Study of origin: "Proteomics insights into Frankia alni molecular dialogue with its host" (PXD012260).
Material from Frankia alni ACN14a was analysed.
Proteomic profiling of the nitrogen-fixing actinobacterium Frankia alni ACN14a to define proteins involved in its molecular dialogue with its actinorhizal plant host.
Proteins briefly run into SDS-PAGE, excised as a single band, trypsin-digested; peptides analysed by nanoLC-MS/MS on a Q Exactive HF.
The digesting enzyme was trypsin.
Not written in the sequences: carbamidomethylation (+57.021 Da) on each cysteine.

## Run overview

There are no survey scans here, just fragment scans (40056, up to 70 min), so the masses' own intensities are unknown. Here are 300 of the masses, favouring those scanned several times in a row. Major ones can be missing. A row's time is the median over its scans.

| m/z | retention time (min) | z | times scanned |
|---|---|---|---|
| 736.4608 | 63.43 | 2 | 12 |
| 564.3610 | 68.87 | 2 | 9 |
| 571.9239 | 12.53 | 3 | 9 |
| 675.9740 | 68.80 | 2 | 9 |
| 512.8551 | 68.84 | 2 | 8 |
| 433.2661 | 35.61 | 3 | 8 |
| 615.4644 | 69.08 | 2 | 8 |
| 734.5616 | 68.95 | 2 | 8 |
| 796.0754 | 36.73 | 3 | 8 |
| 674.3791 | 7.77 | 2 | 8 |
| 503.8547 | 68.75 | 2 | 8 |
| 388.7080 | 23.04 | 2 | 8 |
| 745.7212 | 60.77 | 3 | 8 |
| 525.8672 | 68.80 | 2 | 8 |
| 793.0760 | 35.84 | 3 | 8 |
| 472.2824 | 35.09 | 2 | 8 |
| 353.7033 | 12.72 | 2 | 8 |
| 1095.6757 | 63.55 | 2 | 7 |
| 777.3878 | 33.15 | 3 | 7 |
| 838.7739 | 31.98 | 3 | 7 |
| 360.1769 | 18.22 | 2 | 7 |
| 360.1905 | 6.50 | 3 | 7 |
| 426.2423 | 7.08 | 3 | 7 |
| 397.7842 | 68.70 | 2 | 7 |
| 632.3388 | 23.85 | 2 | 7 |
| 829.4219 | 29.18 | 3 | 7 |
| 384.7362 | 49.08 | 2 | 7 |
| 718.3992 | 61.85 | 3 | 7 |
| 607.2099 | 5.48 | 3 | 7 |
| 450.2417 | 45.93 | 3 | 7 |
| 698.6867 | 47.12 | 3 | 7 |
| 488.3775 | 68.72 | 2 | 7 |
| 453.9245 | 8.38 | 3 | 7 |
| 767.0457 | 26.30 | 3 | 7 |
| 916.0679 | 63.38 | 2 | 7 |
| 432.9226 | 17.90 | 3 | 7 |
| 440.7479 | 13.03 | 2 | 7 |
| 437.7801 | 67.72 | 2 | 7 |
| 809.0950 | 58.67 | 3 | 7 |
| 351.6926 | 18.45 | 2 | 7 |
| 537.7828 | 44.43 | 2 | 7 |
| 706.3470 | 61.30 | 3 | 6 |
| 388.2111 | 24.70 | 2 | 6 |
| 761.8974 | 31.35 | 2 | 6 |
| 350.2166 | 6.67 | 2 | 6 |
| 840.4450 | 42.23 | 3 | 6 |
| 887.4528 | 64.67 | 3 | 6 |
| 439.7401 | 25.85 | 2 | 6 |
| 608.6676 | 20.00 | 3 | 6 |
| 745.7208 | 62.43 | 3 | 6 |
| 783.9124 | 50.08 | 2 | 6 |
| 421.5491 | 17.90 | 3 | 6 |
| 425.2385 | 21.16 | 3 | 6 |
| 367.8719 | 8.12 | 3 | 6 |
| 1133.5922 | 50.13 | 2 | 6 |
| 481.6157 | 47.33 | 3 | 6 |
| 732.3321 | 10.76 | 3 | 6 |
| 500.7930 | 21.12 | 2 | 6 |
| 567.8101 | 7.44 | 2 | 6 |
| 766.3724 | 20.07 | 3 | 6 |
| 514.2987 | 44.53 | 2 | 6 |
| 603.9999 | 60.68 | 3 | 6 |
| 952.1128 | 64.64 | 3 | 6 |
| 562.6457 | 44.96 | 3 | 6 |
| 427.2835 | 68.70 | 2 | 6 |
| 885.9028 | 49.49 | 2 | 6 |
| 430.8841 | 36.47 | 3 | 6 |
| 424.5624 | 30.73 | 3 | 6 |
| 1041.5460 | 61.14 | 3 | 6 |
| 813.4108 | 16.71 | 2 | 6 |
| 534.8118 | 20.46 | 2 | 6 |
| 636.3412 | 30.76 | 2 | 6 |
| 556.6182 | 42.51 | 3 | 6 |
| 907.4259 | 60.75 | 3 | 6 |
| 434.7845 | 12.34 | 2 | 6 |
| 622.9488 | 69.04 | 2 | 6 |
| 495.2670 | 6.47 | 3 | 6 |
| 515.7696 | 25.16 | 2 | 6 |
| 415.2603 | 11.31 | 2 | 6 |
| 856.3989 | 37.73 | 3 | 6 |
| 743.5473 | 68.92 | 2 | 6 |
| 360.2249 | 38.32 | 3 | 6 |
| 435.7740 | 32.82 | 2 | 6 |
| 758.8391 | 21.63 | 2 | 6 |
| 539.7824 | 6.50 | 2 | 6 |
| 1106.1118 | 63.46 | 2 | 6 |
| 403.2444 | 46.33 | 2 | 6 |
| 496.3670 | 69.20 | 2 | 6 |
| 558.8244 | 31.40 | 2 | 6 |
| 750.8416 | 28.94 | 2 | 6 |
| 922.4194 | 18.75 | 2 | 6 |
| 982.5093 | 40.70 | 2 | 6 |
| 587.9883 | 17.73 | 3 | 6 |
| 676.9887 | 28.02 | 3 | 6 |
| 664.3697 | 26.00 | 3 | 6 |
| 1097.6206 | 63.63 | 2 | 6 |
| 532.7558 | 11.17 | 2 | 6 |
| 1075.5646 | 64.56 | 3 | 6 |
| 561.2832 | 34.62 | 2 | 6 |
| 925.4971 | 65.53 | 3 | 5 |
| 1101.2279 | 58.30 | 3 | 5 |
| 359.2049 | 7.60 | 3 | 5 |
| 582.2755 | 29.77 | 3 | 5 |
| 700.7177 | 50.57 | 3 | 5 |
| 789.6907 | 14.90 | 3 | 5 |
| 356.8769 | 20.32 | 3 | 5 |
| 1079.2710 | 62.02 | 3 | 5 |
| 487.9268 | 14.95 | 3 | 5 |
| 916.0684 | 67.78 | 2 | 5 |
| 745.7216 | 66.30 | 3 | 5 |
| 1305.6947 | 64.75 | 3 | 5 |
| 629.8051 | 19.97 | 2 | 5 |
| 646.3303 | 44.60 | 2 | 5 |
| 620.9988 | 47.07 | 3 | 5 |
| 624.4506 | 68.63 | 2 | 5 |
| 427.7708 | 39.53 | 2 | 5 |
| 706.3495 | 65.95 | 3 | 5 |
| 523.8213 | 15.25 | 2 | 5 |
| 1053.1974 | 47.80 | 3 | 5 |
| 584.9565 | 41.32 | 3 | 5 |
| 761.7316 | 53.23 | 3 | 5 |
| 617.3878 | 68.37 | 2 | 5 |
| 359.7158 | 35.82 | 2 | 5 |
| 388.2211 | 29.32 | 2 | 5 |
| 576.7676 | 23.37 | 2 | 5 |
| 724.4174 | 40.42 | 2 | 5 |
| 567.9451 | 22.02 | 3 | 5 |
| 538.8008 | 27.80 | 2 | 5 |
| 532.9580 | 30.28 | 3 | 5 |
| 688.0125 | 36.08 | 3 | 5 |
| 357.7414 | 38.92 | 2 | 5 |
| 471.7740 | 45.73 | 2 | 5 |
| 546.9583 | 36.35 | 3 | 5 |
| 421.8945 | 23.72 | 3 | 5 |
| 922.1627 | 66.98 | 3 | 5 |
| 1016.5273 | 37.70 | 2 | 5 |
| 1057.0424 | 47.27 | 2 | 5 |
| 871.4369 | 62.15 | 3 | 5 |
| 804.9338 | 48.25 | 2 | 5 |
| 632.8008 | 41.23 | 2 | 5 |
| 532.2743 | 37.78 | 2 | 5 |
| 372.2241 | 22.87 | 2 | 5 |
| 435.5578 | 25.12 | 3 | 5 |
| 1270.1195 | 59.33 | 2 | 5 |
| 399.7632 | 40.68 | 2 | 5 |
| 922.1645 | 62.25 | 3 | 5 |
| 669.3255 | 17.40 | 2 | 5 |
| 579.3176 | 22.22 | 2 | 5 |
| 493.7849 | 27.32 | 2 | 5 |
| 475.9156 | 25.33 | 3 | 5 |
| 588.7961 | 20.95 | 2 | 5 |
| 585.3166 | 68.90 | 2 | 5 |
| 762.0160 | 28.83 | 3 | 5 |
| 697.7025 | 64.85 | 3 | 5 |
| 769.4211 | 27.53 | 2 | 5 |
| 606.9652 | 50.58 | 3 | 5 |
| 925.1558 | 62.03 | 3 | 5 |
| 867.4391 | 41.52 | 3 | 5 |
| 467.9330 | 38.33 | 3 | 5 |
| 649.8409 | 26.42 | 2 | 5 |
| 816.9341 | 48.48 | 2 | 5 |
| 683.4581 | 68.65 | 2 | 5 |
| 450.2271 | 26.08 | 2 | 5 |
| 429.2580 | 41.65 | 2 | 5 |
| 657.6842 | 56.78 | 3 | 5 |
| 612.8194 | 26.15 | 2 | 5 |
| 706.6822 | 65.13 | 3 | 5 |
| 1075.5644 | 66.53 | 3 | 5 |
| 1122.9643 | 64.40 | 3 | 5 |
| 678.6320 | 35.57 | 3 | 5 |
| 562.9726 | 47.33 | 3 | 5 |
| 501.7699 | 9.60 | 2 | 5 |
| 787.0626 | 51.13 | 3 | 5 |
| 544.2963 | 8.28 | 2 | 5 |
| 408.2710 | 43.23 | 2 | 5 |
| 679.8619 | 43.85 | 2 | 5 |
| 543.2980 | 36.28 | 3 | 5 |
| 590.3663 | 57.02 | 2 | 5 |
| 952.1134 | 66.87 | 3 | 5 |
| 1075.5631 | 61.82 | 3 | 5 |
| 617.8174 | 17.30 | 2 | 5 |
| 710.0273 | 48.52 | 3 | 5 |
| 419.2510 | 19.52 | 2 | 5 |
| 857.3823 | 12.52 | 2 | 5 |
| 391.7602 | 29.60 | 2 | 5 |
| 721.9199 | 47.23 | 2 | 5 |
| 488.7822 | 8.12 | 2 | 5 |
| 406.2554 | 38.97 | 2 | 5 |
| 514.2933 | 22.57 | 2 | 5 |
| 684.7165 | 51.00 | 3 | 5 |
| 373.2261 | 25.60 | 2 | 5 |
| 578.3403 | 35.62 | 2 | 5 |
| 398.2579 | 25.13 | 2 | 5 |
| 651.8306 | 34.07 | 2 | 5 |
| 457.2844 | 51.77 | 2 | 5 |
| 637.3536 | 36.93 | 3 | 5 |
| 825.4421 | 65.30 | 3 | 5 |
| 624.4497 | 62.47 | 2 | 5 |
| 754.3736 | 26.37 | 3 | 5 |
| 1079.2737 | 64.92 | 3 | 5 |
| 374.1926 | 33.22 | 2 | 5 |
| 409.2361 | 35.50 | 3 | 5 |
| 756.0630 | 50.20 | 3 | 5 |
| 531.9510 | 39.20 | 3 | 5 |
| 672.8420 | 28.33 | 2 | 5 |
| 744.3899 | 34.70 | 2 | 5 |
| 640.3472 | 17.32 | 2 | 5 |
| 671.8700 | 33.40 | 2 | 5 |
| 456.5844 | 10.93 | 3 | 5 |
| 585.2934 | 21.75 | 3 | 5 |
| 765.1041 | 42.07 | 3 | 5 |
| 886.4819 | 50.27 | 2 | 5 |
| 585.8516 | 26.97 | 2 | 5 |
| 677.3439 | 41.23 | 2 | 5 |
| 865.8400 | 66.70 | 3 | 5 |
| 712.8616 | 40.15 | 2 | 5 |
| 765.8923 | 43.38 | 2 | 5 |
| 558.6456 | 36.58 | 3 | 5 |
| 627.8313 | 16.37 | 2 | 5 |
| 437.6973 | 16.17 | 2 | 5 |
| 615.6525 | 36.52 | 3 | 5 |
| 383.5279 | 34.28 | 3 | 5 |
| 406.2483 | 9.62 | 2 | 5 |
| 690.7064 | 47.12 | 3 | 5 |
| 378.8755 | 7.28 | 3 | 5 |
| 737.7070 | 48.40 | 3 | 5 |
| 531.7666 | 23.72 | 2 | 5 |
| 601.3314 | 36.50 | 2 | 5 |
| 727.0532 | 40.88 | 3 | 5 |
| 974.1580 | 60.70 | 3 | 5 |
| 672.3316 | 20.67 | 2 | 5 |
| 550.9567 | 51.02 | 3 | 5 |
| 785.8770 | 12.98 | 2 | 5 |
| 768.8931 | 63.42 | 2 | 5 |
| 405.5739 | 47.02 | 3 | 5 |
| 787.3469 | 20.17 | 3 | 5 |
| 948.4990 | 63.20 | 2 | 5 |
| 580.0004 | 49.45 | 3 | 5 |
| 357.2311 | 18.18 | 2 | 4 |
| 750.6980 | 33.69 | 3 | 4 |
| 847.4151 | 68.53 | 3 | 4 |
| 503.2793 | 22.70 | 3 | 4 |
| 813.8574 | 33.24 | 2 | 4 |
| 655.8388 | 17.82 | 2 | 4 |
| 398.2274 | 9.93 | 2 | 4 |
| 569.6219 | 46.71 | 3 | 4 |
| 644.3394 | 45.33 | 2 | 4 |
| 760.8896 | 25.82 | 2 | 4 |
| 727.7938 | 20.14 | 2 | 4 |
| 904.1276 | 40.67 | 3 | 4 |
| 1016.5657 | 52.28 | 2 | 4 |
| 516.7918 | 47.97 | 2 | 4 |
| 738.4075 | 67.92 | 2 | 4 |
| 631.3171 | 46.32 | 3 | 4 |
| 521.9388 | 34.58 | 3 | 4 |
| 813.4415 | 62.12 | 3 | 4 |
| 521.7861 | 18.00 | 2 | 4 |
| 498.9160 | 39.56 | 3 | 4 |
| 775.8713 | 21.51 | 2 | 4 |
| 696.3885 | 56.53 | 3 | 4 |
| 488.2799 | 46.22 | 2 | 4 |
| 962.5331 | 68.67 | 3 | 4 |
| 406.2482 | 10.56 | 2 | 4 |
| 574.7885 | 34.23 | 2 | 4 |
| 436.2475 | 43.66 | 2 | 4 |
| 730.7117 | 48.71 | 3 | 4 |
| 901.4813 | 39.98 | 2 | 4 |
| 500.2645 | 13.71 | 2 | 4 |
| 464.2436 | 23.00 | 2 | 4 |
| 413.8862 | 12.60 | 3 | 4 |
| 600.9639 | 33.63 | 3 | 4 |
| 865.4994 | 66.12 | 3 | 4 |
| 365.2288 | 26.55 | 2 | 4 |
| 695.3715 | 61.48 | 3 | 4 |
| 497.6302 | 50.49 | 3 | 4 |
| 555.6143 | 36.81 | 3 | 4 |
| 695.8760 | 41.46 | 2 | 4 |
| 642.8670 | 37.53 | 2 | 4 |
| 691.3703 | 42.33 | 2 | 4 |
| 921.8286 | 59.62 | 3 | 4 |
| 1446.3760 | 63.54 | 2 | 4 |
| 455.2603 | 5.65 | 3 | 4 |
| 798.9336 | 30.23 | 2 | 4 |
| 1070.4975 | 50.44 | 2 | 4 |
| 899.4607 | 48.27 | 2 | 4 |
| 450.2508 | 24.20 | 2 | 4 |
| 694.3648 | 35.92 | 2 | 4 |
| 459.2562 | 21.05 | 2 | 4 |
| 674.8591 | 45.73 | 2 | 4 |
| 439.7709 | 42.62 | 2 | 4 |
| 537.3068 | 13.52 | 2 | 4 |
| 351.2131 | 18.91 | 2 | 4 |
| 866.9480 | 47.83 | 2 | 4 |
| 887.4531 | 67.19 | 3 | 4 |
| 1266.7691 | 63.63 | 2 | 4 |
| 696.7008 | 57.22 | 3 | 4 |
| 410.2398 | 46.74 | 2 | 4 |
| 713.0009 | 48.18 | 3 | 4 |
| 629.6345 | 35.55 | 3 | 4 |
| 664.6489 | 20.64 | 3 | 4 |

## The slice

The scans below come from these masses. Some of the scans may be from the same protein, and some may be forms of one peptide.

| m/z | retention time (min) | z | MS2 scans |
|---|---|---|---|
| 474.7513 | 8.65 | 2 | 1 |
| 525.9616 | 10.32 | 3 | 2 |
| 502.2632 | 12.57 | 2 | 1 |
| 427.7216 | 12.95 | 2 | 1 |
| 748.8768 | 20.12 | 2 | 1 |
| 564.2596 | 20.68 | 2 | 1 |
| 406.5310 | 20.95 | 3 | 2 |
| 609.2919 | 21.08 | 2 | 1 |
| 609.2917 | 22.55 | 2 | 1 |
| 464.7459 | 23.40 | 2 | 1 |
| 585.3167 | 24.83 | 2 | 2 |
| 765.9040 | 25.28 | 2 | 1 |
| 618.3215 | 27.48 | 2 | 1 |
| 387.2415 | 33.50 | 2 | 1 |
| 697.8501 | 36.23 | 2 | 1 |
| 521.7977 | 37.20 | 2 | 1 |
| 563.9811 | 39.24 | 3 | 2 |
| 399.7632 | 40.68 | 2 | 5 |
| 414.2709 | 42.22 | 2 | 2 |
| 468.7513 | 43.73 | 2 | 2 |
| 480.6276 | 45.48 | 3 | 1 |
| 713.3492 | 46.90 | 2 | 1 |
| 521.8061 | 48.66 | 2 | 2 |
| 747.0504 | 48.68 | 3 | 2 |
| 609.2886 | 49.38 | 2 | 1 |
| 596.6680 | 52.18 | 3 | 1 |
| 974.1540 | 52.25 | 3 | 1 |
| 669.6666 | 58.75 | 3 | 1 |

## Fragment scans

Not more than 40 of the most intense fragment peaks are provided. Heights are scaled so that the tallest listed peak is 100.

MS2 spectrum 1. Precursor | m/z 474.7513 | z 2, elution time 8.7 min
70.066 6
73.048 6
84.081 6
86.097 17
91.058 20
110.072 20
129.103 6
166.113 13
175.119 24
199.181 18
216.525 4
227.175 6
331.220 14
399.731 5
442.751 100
Candidates, best first:
1) IIEM(+15.99)DRR - likely, 70%
Source protein: Epoxide hydrolase (FRAAL3661, Q0RJK8), if the peptide is right
Ion assignments:
86.097 → imm L/I
175.119 → y1
199.181 → a2
227.175 → b2
331.220 → y2
442.751 → prec-CH4SO 2+

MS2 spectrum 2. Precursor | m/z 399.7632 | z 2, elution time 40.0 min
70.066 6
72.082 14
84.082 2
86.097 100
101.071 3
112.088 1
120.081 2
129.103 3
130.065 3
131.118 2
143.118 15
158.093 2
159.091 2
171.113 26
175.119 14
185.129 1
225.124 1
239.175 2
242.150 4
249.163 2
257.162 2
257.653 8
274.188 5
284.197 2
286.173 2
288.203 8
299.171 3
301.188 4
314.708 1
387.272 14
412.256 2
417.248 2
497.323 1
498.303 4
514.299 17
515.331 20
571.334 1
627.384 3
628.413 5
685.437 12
Candidates, best first:
1) LGLQIVR - near certain, 98%
Source protein: histidine kinase (FRAAL6000, Q0RD49)
Ion assignments:
72.082 → imm V
86.097 → imm L/I
101.071 → imm Q
112.088 → imm R-NH3
143.118 → a2
158.093 → y1-NH3
171.113 → b2
175.119 → y1
242.150 → int LQ
257.162 → y2-NH3
274.188 → y2
284.197 → b3
299.171 → int GLQ
314.708 → y5 2+
387.272 → y3
412.256 → b4
497.323 → y4-H2O
498.303 → y4-NH3
515.331 → y4
628.413 → y5
685.437 → y6

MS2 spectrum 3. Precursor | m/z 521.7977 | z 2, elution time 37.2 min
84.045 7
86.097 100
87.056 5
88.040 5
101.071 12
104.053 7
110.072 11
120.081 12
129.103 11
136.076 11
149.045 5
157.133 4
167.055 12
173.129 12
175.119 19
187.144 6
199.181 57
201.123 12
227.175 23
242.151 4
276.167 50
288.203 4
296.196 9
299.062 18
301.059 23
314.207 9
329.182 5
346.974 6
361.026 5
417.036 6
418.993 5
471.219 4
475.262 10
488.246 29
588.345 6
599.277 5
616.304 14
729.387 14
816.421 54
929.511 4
Candidates, best first:
1) LLSLQPDTR - near certain, 99%
Source protein: Two-component system response regulator (FRAAL2986, Q0RLH4)
Ion assignments:
84.045 → imm Q-NH3
86.097 → imm L/I
88.040 → imm D
101.071 → imm Q
173.129 → int LS-CO
175.119 → y1
199.181 → a2
201.123 → int LS
227.175 → b2
242.151 → int LQ
276.167 → y2
296.196 → b3-H2O
314.207 → b3
329.182 → int SLQ
471.219 → y4-NH3
488.246 → y4
599.277 → y5-NH3
616.304 → y5
729.387 → y6
816.421 → y7
929.511 → y8

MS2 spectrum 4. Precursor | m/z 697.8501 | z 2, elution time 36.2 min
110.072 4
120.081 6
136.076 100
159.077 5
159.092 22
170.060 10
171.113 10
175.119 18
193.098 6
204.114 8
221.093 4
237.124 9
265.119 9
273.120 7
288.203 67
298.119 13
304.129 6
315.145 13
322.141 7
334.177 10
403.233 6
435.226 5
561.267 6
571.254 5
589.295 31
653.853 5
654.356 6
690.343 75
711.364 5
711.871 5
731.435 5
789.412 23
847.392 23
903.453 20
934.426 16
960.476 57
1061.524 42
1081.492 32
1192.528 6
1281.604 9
Candidates, best first:
1) LGYTGNVTGEDLR - near certain, 99%
Source protein: histidine kinase (FRAAL6000, Q0RD49)
Ion assignments:
136.076 → imm Y
159.077 → int TG
171.113 → b2
175.119 → y1
193.098 → int GY-CO
221.093 → int GY
237.124 → int YT-CO
265.119 → int YT
273.120 → int TGN
288.203 → y2
304.129 → int GYT-H2O
322.141 → int GYT
334.177 → b3
403.233 → y3
435.226 → b4
589.295 → y5
690.343 → y6
789.412 → y7
903.453 → y8
960.476 → y9
1061.524 → y10
1281.604 → y12

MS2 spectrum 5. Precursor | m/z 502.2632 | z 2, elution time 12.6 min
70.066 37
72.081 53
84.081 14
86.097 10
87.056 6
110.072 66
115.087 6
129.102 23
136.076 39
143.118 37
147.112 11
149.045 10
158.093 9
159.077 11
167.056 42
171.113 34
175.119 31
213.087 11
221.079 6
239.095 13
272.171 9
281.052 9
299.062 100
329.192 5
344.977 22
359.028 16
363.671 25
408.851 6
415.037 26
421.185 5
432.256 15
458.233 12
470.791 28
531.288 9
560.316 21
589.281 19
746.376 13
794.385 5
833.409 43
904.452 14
Candidates, best first:
1) VASGEQGSLR - near certain, 99%
Source protein: HTH lysR-type domain-containing protein (FRAAL3069, Q0RL92)
Ion assignments:
72.081 → imm V
86.097 → imm L/I
143.118 → a2
158.093 → y1-NH3
171.113 → b2
175.119 → y1
432.256 → y4
560.316 → y5
746.376 → y7
833.409 → y8
904.452 → y9

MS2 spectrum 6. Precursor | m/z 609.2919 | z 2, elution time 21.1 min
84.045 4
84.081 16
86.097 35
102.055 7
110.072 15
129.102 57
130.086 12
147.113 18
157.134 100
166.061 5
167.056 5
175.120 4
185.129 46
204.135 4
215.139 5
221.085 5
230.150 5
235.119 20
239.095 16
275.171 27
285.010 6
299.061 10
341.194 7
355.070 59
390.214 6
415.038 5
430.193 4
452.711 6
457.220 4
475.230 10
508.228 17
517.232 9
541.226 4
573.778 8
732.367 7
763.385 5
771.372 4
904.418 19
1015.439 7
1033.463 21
Candidates, best first:
1) ALEWWGDQGR - very likely, 90%
Source protein: Uncharacterized protein (FRAAL6510, Q0RBQ1)
Ion assignments:
84.045 → imm E-H2O
86.097 → imm L/I
102.055 → imm E
157.134 → a2
175.120 → y1
185.129 → b2
430.193 → int WWG
452.711 → y7 2+
457.220 → y4-H2O
475.230 → y4
508.228 → y8-H2O 2+
517.232 → y8 2+
573.778 → y9 2+
904.418 → y7
1015.439 → y8-H2O
1033.463 → y8

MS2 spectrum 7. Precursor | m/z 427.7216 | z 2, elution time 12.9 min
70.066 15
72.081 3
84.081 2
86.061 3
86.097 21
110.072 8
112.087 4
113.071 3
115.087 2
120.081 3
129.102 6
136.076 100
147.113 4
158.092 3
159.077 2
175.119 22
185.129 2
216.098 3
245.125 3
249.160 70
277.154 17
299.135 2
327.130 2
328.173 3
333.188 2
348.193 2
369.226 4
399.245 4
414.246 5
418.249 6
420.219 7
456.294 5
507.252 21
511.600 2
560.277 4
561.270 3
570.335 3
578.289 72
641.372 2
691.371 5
Candidates, best first:
1) YLASSASR - near certain, 99%
Source protein: Uncharacterized protein (FRAAL6510, Q0RBQ1)
Ion assignments:
86.097 → imm L/I
112.087 → imm R-NH3
136.076 → imm Y
158.092 → y1-NH3
159.077 → int AS
175.119 → y1
185.129 → int LA
245.125 → y2-NH3
249.160 → a2
277.154 → b2
333.188 → y3
348.193 → b3
420.219 → y4
507.252 → y5
560.277 → y6-H2O
578.289 → y6
691.371 → y7

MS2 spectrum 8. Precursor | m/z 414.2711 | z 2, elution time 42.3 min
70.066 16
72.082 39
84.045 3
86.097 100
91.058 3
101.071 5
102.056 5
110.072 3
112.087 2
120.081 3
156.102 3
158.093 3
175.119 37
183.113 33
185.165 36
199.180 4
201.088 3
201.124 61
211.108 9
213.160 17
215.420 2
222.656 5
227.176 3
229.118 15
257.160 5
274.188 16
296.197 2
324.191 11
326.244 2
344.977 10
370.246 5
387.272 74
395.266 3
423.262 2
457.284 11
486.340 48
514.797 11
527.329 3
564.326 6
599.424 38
Candidates, best first:
1) EVLVLVR - near certain, 99%
Source protein: histidine kinase (FRAAL6000, Q0RD49)
Ion assignments:
72.082 → imm V
84.045 → imm E-H2O
86.097 → imm L/I
102.056 → a1
112.087 → imm R-NH3
158.093 → y1-NH3
175.119 → y1
185.165 → int VL-CO
201.124 → a2
211.108 → b2-H2O
213.160 → int VL
229.118 → b2
257.160 → y2-NH3
274.188 → y2
324.191 → b3-H2O
326.244 → int LVL
370.246 → y3-NH3
387.272 → y3
423.262 → b4-H2O
486.340 → y4
599.424 → y5

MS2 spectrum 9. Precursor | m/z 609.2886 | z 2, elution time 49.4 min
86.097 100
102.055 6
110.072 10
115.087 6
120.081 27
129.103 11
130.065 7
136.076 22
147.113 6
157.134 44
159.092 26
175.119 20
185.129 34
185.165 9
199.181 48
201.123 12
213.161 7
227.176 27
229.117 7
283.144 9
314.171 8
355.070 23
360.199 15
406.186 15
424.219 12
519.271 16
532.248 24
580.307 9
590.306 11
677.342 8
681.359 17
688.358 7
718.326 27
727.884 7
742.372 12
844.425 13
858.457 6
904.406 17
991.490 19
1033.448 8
Same precursor as scan 6, but 28 min later. Shared peaks include that scan's b2, y1, y7 and y8.
Candidates, best first:
1) ALEWWGDQGR - near certain, 99%
Source protein: Uncharacterized protein (FRAAL6510, Q0RBQ1)
Ion assignments:
86.097 → imm L/I
102.055 → imm E
157.134 → a2
159.092 → imm W
175.119 → y1
185.129 → b2
314.171 → b3
360.199 → y3
532.248 → y5
718.326 → y6
904.406 → y7
1033.448 → y8
Apparently also in the isolation window: ILFYTGVNYK, 2+, precursor 609.33. Ions: y1 147.113, b2 227.176, y3 424.219, y5 580.307, y6 681.359, y7 844.425, y8 991.490

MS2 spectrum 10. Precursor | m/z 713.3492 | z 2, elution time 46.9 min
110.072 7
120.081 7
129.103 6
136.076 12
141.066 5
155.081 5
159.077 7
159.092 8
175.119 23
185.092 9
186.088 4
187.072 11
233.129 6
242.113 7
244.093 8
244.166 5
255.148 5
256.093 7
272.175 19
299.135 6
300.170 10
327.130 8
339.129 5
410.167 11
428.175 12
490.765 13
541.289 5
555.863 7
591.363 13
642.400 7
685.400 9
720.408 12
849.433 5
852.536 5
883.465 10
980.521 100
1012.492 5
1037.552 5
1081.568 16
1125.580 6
Candidates, best first:
1) ADGTTPYEFAVVR - very likely, 90%
Source protein: Uncharacterized protein (FRAAL6510, Q0RBQ1)
Ion assignments:
120.081 → imm F
136.076 → imm Y
159.077 → a2
175.119 → y1
187.072 → b2
244.093 → b3
327.130 → b4-H2O
428.175 → b5-H2O
490.765 → y8 2+
541.289 → y9 2+
591.363 → y5
720.408 → y6
883.465 → y7
980.521 → y8
1081.568 → y9

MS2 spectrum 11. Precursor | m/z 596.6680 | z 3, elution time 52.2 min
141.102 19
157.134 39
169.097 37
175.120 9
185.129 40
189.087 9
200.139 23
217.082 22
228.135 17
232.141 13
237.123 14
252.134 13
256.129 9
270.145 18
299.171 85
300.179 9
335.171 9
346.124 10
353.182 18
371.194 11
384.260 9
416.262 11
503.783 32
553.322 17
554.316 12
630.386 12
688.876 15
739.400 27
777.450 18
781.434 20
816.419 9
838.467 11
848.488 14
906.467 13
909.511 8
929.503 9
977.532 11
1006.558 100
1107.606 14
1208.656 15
Candidates, best first:
1) ALNLPATTPAVWHAIGR - near certain, 99%
Source protein: histidine kinase (FRAAL6000, Q0RD49)
Ion assignments:
141.102 → int PA-CO
157.134 → a2
169.097 → int PA
175.120 → y1
185.129 → b2
200.139 → int LN-CO
228.135 → int LN
232.141 → y2
252.134 → int PAT-H2O
270.145 → int PAT
299.171 → b3
371.194 → int PATT
416.262 → y4
503.783 → y9 2+
553.322 → y5
688.876 → y13 2+
739.400 → y6
838.467 → y7
909.511 → y8
1006.558 → y9
1107.606 → y10
1208.656 → y11
Apparently also in the isolation window: TDEAFLDAIAK, 2+, precursor 597.31. Ions: b2 217.082, b3 346.124, y6 630.386, y7 777.450, y8 848.488, y9 977.532

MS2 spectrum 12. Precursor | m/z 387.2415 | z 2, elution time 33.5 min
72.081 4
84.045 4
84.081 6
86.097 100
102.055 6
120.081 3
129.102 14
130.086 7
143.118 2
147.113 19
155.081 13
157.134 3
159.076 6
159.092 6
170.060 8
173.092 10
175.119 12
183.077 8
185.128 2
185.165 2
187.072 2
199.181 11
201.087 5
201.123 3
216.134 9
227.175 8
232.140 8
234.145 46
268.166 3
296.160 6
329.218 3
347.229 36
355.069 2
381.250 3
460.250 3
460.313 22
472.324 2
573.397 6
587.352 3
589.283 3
Candidates, best first:
1) EALLLSK - near certain, 99%
Source protein: histidine kinase (FRAAL6000, Q0RD49)
Ion assignments:
84.045 → imm E-H2O
84.081 → imm K-NH3
86.097 → imm L/I
102.055 → a1
129.102 → y1-H2O
130.086 → y1-NH3
147.113 → y1
157.134 → int AL-CO
173.092 → a2
183.077 → b2-H2O
185.128 → int AL
199.181 → int LL-CO
201.087 → b2
201.123 → int LS
216.134 → y2-H2O
227.175 → int LL
234.145 → y2
296.160 → b3-H2O
329.218 → y3-H2O
347.229 → y3
460.313 → y4
573.397 → y5

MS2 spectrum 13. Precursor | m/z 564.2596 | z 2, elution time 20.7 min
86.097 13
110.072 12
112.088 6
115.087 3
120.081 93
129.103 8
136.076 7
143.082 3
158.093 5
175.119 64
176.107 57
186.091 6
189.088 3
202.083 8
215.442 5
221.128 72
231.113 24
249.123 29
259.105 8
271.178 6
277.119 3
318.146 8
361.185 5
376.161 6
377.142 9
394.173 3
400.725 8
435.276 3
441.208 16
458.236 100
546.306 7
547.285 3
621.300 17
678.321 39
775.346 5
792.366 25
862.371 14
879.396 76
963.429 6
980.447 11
Candidates, best first:
1) FTSNGYPADR - near certain, 99%
Source protein: Uncharacterized protein (FRAAL6510, Q0RBQ1)
Ion assignments:
112.088 → imm R-NH3
120.081 → imm F
136.076 → imm Y
158.093 → y1-NH3
175.119 → y1
189.088 → int TS
202.083 → int SN
221.128 → a2
231.113 → b2-H2O
249.123 → b2
259.105 → int SNG
318.146 → b3-H2O
361.185 → y3
441.208 → y4-NH3
458.236 → y4
621.300 → y5
678.321 → y6
792.366 → y7
862.371 → y8-NH3
879.396 → y8
980.447 → y9

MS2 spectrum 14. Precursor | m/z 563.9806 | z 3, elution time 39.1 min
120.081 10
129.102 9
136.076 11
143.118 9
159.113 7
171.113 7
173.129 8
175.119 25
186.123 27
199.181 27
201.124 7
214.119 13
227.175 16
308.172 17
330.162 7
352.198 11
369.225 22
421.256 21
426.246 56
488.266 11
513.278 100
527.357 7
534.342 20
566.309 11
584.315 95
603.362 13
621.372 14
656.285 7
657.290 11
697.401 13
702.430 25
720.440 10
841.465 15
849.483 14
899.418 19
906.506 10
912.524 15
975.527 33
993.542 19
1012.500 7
Candidates, best first:
1) VAHLISVEGSLASGPPR - near certain, 99%
Source protein: Uncharacterized protein (FRAAL6510, Q0RBQ1)
Ion assignments:
143.118 → a2
171.113 → b2
173.129 → int IS-CO
175.119 → y1
199.181 → int LI-CO
201.124 → int IS
227.175 → int LI
308.172 → b3
352.198 → y3-NH3
369.225 → y3
421.256 → b4
426.246 → y4
488.266 → b10-H2O 2+
513.278 → y5
534.342 → b5
566.309 → y6-H2O
584.315 → y6
603.362 → b6-H2O
621.372 → b6
697.401 → y7
702.430 → b7-H2O
720.440 → b7
849.483 → b8
906.506 → b9
975.527 → b10-H2O
993.542 → b10

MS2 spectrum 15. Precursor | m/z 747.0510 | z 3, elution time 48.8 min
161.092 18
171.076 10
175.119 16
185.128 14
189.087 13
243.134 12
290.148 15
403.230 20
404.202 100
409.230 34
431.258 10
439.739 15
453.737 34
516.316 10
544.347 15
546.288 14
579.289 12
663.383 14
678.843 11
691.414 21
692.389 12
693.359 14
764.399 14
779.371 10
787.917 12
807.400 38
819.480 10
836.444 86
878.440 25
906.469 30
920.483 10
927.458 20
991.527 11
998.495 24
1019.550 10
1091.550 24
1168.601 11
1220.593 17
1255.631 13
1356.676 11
Candidates, best first: unidentified
Part of the spectrum fits: TSTSDDYLTSGIAYAFHPHR, 3+, precursor 747.02. Ions: y1 175.119, b2 189.087, y3 409.230, y4 546.288, y5 693.359, y6 764.399, y7 927.458, y8 998.495, y10 1168.601, y11 1255.631, y12 1356.676

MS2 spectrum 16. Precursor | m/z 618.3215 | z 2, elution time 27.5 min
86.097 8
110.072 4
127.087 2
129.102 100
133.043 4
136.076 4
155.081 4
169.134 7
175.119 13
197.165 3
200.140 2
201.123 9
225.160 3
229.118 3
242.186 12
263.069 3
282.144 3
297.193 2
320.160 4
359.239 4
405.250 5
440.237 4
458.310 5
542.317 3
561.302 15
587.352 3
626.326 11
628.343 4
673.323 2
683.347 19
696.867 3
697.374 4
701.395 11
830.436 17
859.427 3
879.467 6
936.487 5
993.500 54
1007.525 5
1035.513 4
Candidates, best first:
1) EVAGPVGPPDAAR - near certain, 99%
Source protein: Uncharacterized protein (FRAAL6510, Q0RBQ1)
Ion assignments:
175.119 → y1
201.123 → a2
229.118 → b2
282.144 → b3-H2O
440.237 → y9 2+
626.326 → y6
683.347 → y7
879.467 → y9
936.487 → y10
1007.525 → y11

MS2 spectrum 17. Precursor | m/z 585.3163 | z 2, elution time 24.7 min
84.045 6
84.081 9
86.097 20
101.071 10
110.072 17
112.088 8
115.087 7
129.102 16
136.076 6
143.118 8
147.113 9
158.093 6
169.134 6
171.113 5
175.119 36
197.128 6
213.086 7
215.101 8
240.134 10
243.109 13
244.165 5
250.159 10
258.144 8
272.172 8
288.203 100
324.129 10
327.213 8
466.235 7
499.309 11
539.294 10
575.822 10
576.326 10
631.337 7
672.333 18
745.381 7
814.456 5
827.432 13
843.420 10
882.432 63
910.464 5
Candidates, best first:
1) AVRPDEVDLR - near certain, 99%
Source protein: 2-oxo-hepta-3-ene-1,7-dioic acid hydratase (OHED hydratase) (FRAAL3409, Q0RKA5)
Ion assignments:
84.045 → imm E-H2O
86.097 → imm L/I
112.088 → imm R-NH3
143.118 → a2
158.093 → y1-NH3
171.113 → b2
175.119 → y1
213.086 → int PD
215.101 → int VD
288.203 → y2
327.213 → b3
539.294 → b5
631.337 → y5
843.420 → y7
882.432 → b8

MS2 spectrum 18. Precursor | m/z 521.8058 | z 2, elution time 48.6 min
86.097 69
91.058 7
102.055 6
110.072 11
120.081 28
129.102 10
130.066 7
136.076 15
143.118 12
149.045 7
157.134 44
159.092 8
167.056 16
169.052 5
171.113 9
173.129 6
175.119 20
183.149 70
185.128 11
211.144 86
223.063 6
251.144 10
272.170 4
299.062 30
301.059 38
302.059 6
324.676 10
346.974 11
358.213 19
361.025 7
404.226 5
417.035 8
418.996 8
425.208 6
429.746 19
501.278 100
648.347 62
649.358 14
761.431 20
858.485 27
Candidates, best first:
1) AIPLFPGATR - near certain, 99%
Source protein: histidine kinase (FRAAL6000, Q0RD49)
Ion assignments:
86.097 → imm L/I
120.081 → imm F
157.134 → a2
175.119 → y1
183.149 → int IP-CO
185.128 → b2
211.144 → int IP
251.144 → y5 2+
324.676 → y6 2+
358.213 → int PLF
404.226 → y4
429.746 → y8 2+
501.278 → y5
648.347 → y6
761.431 → y7
858.485 → y8

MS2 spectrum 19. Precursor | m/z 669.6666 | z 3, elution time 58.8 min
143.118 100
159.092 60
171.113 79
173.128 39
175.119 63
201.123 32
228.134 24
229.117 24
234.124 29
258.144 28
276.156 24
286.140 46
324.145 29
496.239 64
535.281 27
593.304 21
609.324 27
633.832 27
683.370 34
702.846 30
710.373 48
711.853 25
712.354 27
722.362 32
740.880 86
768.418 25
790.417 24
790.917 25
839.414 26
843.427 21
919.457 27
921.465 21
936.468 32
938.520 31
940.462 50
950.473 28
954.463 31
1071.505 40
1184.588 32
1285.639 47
Candidates, best first:
1) VADLWHTLMTETLGYEK - near certain, 99%
Source protein: Epoxide hydrolase (FRAAL3661, Q0RJK8)
Ion assignments:
143.118 → a2
159.092 → imm W
171.113 → b2
201.123 → int DL-CO
229.117 → int DL
258.144 → a3
276.156 → y2
286.140 → b3
324.145 → int WH
496.239 → y4
609.324 → y5
702.846 → y12-H2O 2+
710.373 → y6
711.853 → y12 2+
712.354 → y12 2+ isotope
722.362 → b6
839.414 → y7
940.462 → y8
954.463 → y16 2+
1071.505 → y9
1184.588 → y10
1285.639 → y11

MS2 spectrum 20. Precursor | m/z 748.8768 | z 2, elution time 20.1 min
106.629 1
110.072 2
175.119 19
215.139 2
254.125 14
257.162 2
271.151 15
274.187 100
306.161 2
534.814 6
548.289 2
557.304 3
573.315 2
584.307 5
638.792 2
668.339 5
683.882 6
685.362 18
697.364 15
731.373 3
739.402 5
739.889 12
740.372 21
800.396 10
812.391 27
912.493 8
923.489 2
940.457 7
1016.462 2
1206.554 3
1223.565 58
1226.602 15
Candidates, best first:
1) NRPLTDDQPADVR - near certain, 99%
Source protein: Epoxide hydrolase (FRAAL3661, Q0RJK8)
Ion assignments:
175.119 → y1
215.139 → int LT
254.125 → b2-NH3
257.162 → y2-NH3
271.151 → b2
274.187 → y2
557.304 → y5
668.339 → y6-NH3
685.362 → y6
697.364 → b6
800.396 → y7
812.391 → b7
940.457 → b8
1016.462 → y9
1223.565 → b11
1226.602 → y11

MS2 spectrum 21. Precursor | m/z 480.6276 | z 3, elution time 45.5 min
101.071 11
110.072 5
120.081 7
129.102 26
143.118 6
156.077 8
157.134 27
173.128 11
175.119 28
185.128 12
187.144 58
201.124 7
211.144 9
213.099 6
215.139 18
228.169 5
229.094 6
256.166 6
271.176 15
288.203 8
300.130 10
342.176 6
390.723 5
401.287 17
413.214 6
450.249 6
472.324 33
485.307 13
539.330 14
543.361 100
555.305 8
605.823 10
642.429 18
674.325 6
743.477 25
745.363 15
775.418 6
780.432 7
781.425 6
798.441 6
Candidates, best first:
1) VKNNLQTVAALLR - near certain, 99%
Source protein: histidine kinase (FRAAL6000, Q0RD49)
Ion assignments:
101.071 → imm Q
157.134 → int AL-CO
173.128 → int TV-CO
175.119 → y1
185.128 → int AL
201.124 → int TV
211.144 → b2-NH3
228.169 → b2
229.094 → int NN
256.166 → int AAL
271.176 → y2-NH3
288.203 → y2
342.176 → int NNL
390.723 → b7-H2O 2+
401.287 → y3
472.324 → y4
543.361 → y5
642.429 → y6
743.477 → y7
780.432 → b7-H2O
781.425 → b7-NH3
798.441 → b7

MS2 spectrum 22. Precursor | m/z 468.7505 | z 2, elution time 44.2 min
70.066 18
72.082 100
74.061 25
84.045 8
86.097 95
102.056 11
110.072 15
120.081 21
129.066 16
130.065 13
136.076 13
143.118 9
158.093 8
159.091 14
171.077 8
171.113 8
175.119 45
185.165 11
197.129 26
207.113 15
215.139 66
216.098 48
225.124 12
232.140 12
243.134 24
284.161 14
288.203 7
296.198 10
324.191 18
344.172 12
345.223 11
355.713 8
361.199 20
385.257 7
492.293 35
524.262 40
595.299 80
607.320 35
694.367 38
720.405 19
Candidates, best first:
1) ELVAYWR - near certain, 99%
Source protein: Epoxide hydrolase (FRAAL3661, Q0RJK8)
Ion assignments:
72.082 → imm V
84.045 → imm E-H2O
86.097 → imm L/I
102.056 → a1
136.076 → imm Y
143.118 → int VA-CO
158.093 → y1-NH3
159.091 → imm W
171.113 → int VA
175.119 → y1
215.139 → a2
225.124 → b2-H2O
243.134 → b2
324.191 → b3-H2O
344.172 → y2-NH3
361.199 → y2
524.262 → y3
595.299 → y4
694.367 → y5
Apparently also in the isolation window: TNIDFLGR, 2+, precursor 468.25. Ions: b2 216.098, y2 232.140, y3 345.223, y4 492.293, y5 607.320, y6 720.405

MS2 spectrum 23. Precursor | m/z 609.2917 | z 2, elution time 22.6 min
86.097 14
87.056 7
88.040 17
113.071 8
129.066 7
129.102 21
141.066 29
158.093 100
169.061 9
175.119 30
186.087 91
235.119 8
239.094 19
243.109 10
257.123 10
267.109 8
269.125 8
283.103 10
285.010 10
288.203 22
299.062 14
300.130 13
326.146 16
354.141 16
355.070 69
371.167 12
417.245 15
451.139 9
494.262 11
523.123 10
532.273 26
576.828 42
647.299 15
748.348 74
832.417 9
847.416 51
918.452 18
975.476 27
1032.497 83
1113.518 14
Candidates, best first:
1) NAGGAVTDDEIR - near certain, 99%
Source protein: carbonic anhydrase (FRAAL4889, Q0RG59)
Ion assignments:
86.097 → imm L/I
87.056 → a1
88.040 → imm D
129.066 → int AG
158.093 → a2
169.061 → b2-NH3
175.119 → y1
186.087 → b2
243.109 → b3
257.123 → int AGGA
283.103 → b4-NH3
288.203 → y2
300.130 → b4
354.141 → b5-NH3
371.167 → b5
417.245 → y3
532.273 → y4
647.299 → y5
748.348 → y6
847.416 → y7
918.452 → y8
975.476 → y9
1032.497 → y10

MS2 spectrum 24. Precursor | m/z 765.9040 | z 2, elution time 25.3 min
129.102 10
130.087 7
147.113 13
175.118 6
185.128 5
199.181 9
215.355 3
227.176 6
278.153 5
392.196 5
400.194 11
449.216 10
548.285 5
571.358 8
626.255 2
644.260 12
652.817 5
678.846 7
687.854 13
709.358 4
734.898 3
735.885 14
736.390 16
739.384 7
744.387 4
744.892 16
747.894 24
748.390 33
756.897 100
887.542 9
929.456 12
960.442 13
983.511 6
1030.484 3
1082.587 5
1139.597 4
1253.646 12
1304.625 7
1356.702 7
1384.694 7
Candidates, best first:
1) LLTSRPGEEVGGGMK - near certain, 99%
Source protein: Uncharacterized protein (FRAAL6510, Q0RBQ1)
Ion assignments:
129.102 → y1-H2O
130.087 → y1-NH3
147.113 → y1
199.181 → a2
227.176 → b2
278.153 → y2
392.196 → y4
449.216 → y5
548.285 → y6
571.358 → b5
652.817 → y13 2+
709.358 → y14 2+
756.897 → prec-H2O 2+
960.442 → y10
983.511 → b9
1082.587 → b10
1139.597 → b11
1253.646 → b13
1304.625 → y13
1384.694 → b14

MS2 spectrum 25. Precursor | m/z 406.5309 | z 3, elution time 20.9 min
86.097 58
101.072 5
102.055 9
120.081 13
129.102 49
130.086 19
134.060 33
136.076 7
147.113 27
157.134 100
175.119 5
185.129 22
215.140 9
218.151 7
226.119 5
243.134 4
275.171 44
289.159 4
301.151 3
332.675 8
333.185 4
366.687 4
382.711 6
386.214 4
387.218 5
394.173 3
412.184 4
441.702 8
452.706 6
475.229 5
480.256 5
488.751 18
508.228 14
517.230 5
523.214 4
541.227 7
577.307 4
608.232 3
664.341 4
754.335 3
The same neutral mass as scan 6, in a different charge state and at about the same time. The peaks in common include that scan's b2, y1, y4, y7 2+ and y8 2+.
Candidates, best first:
1) ALEWWGDQGR - likely, 70%
Source protein: Uncharacterized protein (FRAAL6510, Q0RBQ1), if the peptide is right
Ion assignments:
86.097 → imm L/I
101.072 → imm Q
102.055 → imm E
157.134 → a2
175.119 → y1
185.129 → b2
452.706 → y7 2+
475.229 → y4
508.228 → y8-H2O 2+
517.230 → y8 2+

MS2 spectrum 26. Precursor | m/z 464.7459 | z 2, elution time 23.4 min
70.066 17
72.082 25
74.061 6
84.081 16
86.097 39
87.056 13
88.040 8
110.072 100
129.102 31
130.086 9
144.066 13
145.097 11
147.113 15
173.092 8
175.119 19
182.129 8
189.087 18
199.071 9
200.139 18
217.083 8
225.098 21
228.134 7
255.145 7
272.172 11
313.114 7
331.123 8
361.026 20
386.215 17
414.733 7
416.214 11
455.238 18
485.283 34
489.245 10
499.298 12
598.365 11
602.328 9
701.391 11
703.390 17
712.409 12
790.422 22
Candidates, best first:
1) DTNLVNPR - near certain, 99%
Source protein: histidine kinase (FRAAL6000, Q0RD49)
Ion assignments:
70.066 → imm P
72.082 → imm V
74.061 → imm T
86.097 → imm L/I
87.056 → imm N
88.040 → a1
175.119 → y1
189.087 → a2
199.071 → b2-H2O
217.083 → b2
255.145 → y2-NH3
272.172 → y2
313.114 → b3-H2O
331.123 → b3
386.215 → y3
485.283 → y4
598.365 → y5
712.409 → y6

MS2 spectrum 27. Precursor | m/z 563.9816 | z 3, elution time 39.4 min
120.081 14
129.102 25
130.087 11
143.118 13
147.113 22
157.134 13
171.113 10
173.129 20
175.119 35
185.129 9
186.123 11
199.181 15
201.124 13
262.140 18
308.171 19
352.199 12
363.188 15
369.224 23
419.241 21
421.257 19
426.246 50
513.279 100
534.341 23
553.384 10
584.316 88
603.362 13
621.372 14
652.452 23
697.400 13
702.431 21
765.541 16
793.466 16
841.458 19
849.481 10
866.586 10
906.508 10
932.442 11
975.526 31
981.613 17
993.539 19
Same precursor as scan 14 and at about the same time. Shared peaks include that scan's b9, b10, y1, y3, y4, y5, y6 and y7.
Candidates, best first:
1) VAHLISVEGSLASGPPR - near certain, 99%
Source protein: Uncharacterized protein (FRAAL6510, Q0RBQ1)
Ion assignments:
143.118 → a2
157.134 → int LA-CO
171.113 → b2
173.129 → int IS-CO
175.119 → y1
185.129 → int LA
201.124 → int IS
308.171 → b3
352.199 → y3-NH3
369.224 → y3
421.257 → b4
426.246 → y4
513.279 → y5
534.341 → b5
584.316 → y6
603.362 → b6-H2O
621.372 → b6
697.400 → y7
702.431 → b7-H2O
841.458 → y9
849.481 → b8
906.508 → b9
975.526 → b10-H2O
993.539 → b10

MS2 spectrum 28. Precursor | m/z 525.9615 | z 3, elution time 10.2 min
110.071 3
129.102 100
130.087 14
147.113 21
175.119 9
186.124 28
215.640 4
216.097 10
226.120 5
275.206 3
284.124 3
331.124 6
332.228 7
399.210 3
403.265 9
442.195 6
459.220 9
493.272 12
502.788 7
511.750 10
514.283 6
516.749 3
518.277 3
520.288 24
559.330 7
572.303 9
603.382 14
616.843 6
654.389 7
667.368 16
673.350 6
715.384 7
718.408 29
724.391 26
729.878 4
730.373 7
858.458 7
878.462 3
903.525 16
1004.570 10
Candidates, best first:
1) SYLRRAVGDAQALR - toss-up, 45%
Source protein: Type I polyketide synthase (FRAAL2561, Q0RMN9), if the peptide is right
Ion assignments:
175.119 → y1
520.288 → b4
654.389 → y12-H2O 2+
673.350 → y6
730.373 → y7
903.525 → b8

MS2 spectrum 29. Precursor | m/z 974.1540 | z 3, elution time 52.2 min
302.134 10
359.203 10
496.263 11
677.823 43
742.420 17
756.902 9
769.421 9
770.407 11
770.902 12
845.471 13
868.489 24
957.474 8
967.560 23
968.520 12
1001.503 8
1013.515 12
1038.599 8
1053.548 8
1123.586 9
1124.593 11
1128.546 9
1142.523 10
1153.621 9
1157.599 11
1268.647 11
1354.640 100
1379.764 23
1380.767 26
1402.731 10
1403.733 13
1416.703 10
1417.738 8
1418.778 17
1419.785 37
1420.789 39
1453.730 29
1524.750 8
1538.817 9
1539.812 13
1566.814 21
Candidates, best first:
1) AVDRLDVVVADDGAGLPEDFQLEHSPR - near certain, 99%
Source protein: histidine kinase (FRAAL6000, Q0RD49)
Ion assignments:
359.203 → y3
496.263 → y4
677.823 → y11 2+
769.421 → b7
868.489 → b8
967.560 → b9
1013.515 → y8
1038.599 → b10
1128.546 → y9
1153.621 → b11
1268.647 → b12
1354.640 → y11
1416.703 → y26-NH3 2+
1453.730 → b15
1524.750 → y13
1538.817 → a16
1539.812 → a16 isotope
1566.814 → b16

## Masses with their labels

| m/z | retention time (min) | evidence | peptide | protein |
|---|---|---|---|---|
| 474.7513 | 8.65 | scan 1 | IIEM(+15.99)DRR (uncertain) | Epoxide hydrolase (Q0RJK8), if the peptide is right |
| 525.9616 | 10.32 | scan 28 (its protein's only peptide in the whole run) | SYLRRAVGDAQALR (only a guess) | Type I polyketide synthase (Q0RMN9), if the peptide is right (rests on one peptide) |
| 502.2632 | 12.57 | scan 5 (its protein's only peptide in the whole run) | VASGEQGSLR | HTH lysR-type domain-containing protein (Q0RL92) (rests on one peptide) |
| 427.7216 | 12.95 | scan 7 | YLASSASR | Uncharacterized protein (Q0RBQ1) |
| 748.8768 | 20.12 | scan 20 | NRPLTDDQPADVR | Epoxide hydrolase (Q0RJK8) |
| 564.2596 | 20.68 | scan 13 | FTSNGYPADR | Uncharacterized protein (Q0RBQ1) |
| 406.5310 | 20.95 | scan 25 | ALEWWGDQGR (uncertain) | Uncharacterized protein (Q0RBQ1), if the peptide is right |
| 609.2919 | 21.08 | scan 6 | ALEWWGDQGR | Uncharacterized protein (Q0RBQ1) |
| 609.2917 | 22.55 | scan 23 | NAGGAVTDDEIR | carbonic anhydrase (Q0RG59) |
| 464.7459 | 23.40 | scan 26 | DTNLVNPR | histidine kinase (Q0RD49) |
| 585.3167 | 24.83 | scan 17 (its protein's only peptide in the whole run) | AVRPDEVDLR | 2-oxo-hepta-3-ene-1,7-dioic acid hydratase (OHED hydratase) (Q0RKA5) (rests on one peptide) |
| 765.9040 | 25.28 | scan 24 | LLTSRPGEEVGGGMK | Uncharacterized protein (Q0RBQ1) |
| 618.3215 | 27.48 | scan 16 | EVAGPVGPPDAAR | Uncharacterized protein (Q0RBQ1) |
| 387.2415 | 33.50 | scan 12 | EALLLSK | histidine kinase (Q0RD49) |
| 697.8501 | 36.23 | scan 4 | LGYTGNVTGEDLR | histidine kinase (Q0RD49) |
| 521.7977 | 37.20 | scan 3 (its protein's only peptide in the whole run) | LLSLQPDTR | Two-component system response regulator (Q0RLH4) (rests on one peptide) |
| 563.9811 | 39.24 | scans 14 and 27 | VAHLISVEGSLASGPPR | Uncharacterized protein (Q0RBQ1) |
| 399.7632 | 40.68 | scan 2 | LGLQIVR | histidine kinase (Q0RD49) |
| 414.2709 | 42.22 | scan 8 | EVLVLVR | histidine kinase (Q0RD49) |
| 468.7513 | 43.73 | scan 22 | ELVAYWR | Epoxide hydrolase (Q0RJK8) |
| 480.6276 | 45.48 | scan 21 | VKNNLQTVAALLR | histidine kinase (Q0RD49) |
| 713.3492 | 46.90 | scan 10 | ADGTTPYEFAVVR | Uncharacterized protein (Q0RBQ1) |
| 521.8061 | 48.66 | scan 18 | AIPLFPGATR | histidine kinase (Q0RD49) |
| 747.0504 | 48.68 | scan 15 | no label | - |
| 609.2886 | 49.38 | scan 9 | ALEWWGDQGR | Uncharacterized protein (Q0RBQ1) |
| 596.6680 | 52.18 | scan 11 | ALNLPATTPAVWHAIGR | histidine kinase (Q0RD49) |
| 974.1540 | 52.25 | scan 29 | AVDRLDVVVADDGAGLPEDFQLEHSPR | histidine kinase (Q0RD49) |
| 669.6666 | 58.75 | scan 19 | VADLWHTLMTETLGYEK | Epoxide hydrolase (Q0RJK8) |

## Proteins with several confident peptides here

- Scans 2, 4, 8, 11, 12, 18, 21, 26 and 29: 9 peptides of histidine kinase (FRAAL6000, Q0RD49). These scans cover residues 129-136, 203-215, 220-236, 255-271, 280-286, 297-309 and 421-454 of its 486 residues.
- Scans 6, 7, 9, 10, 13, 14, 16, 24 and 27: 7 peptides of Uncharacterized protein (FRAAL6510, Q0RBQ1). These scans cover residues 40-52, 75-84, 137-144, 148-164, 282-294, 316-330 and 343-352 of its 455 residues. Scan 25 may belong here too.
- Scans 19, 20 and 22: 3 peptides of Epoxide hydrolase (FRAAL3661, Q0RJK8). These scans cover residues 53-59, 162-178 and 227-239 of its 411 residues. Scan 1 may belong here too.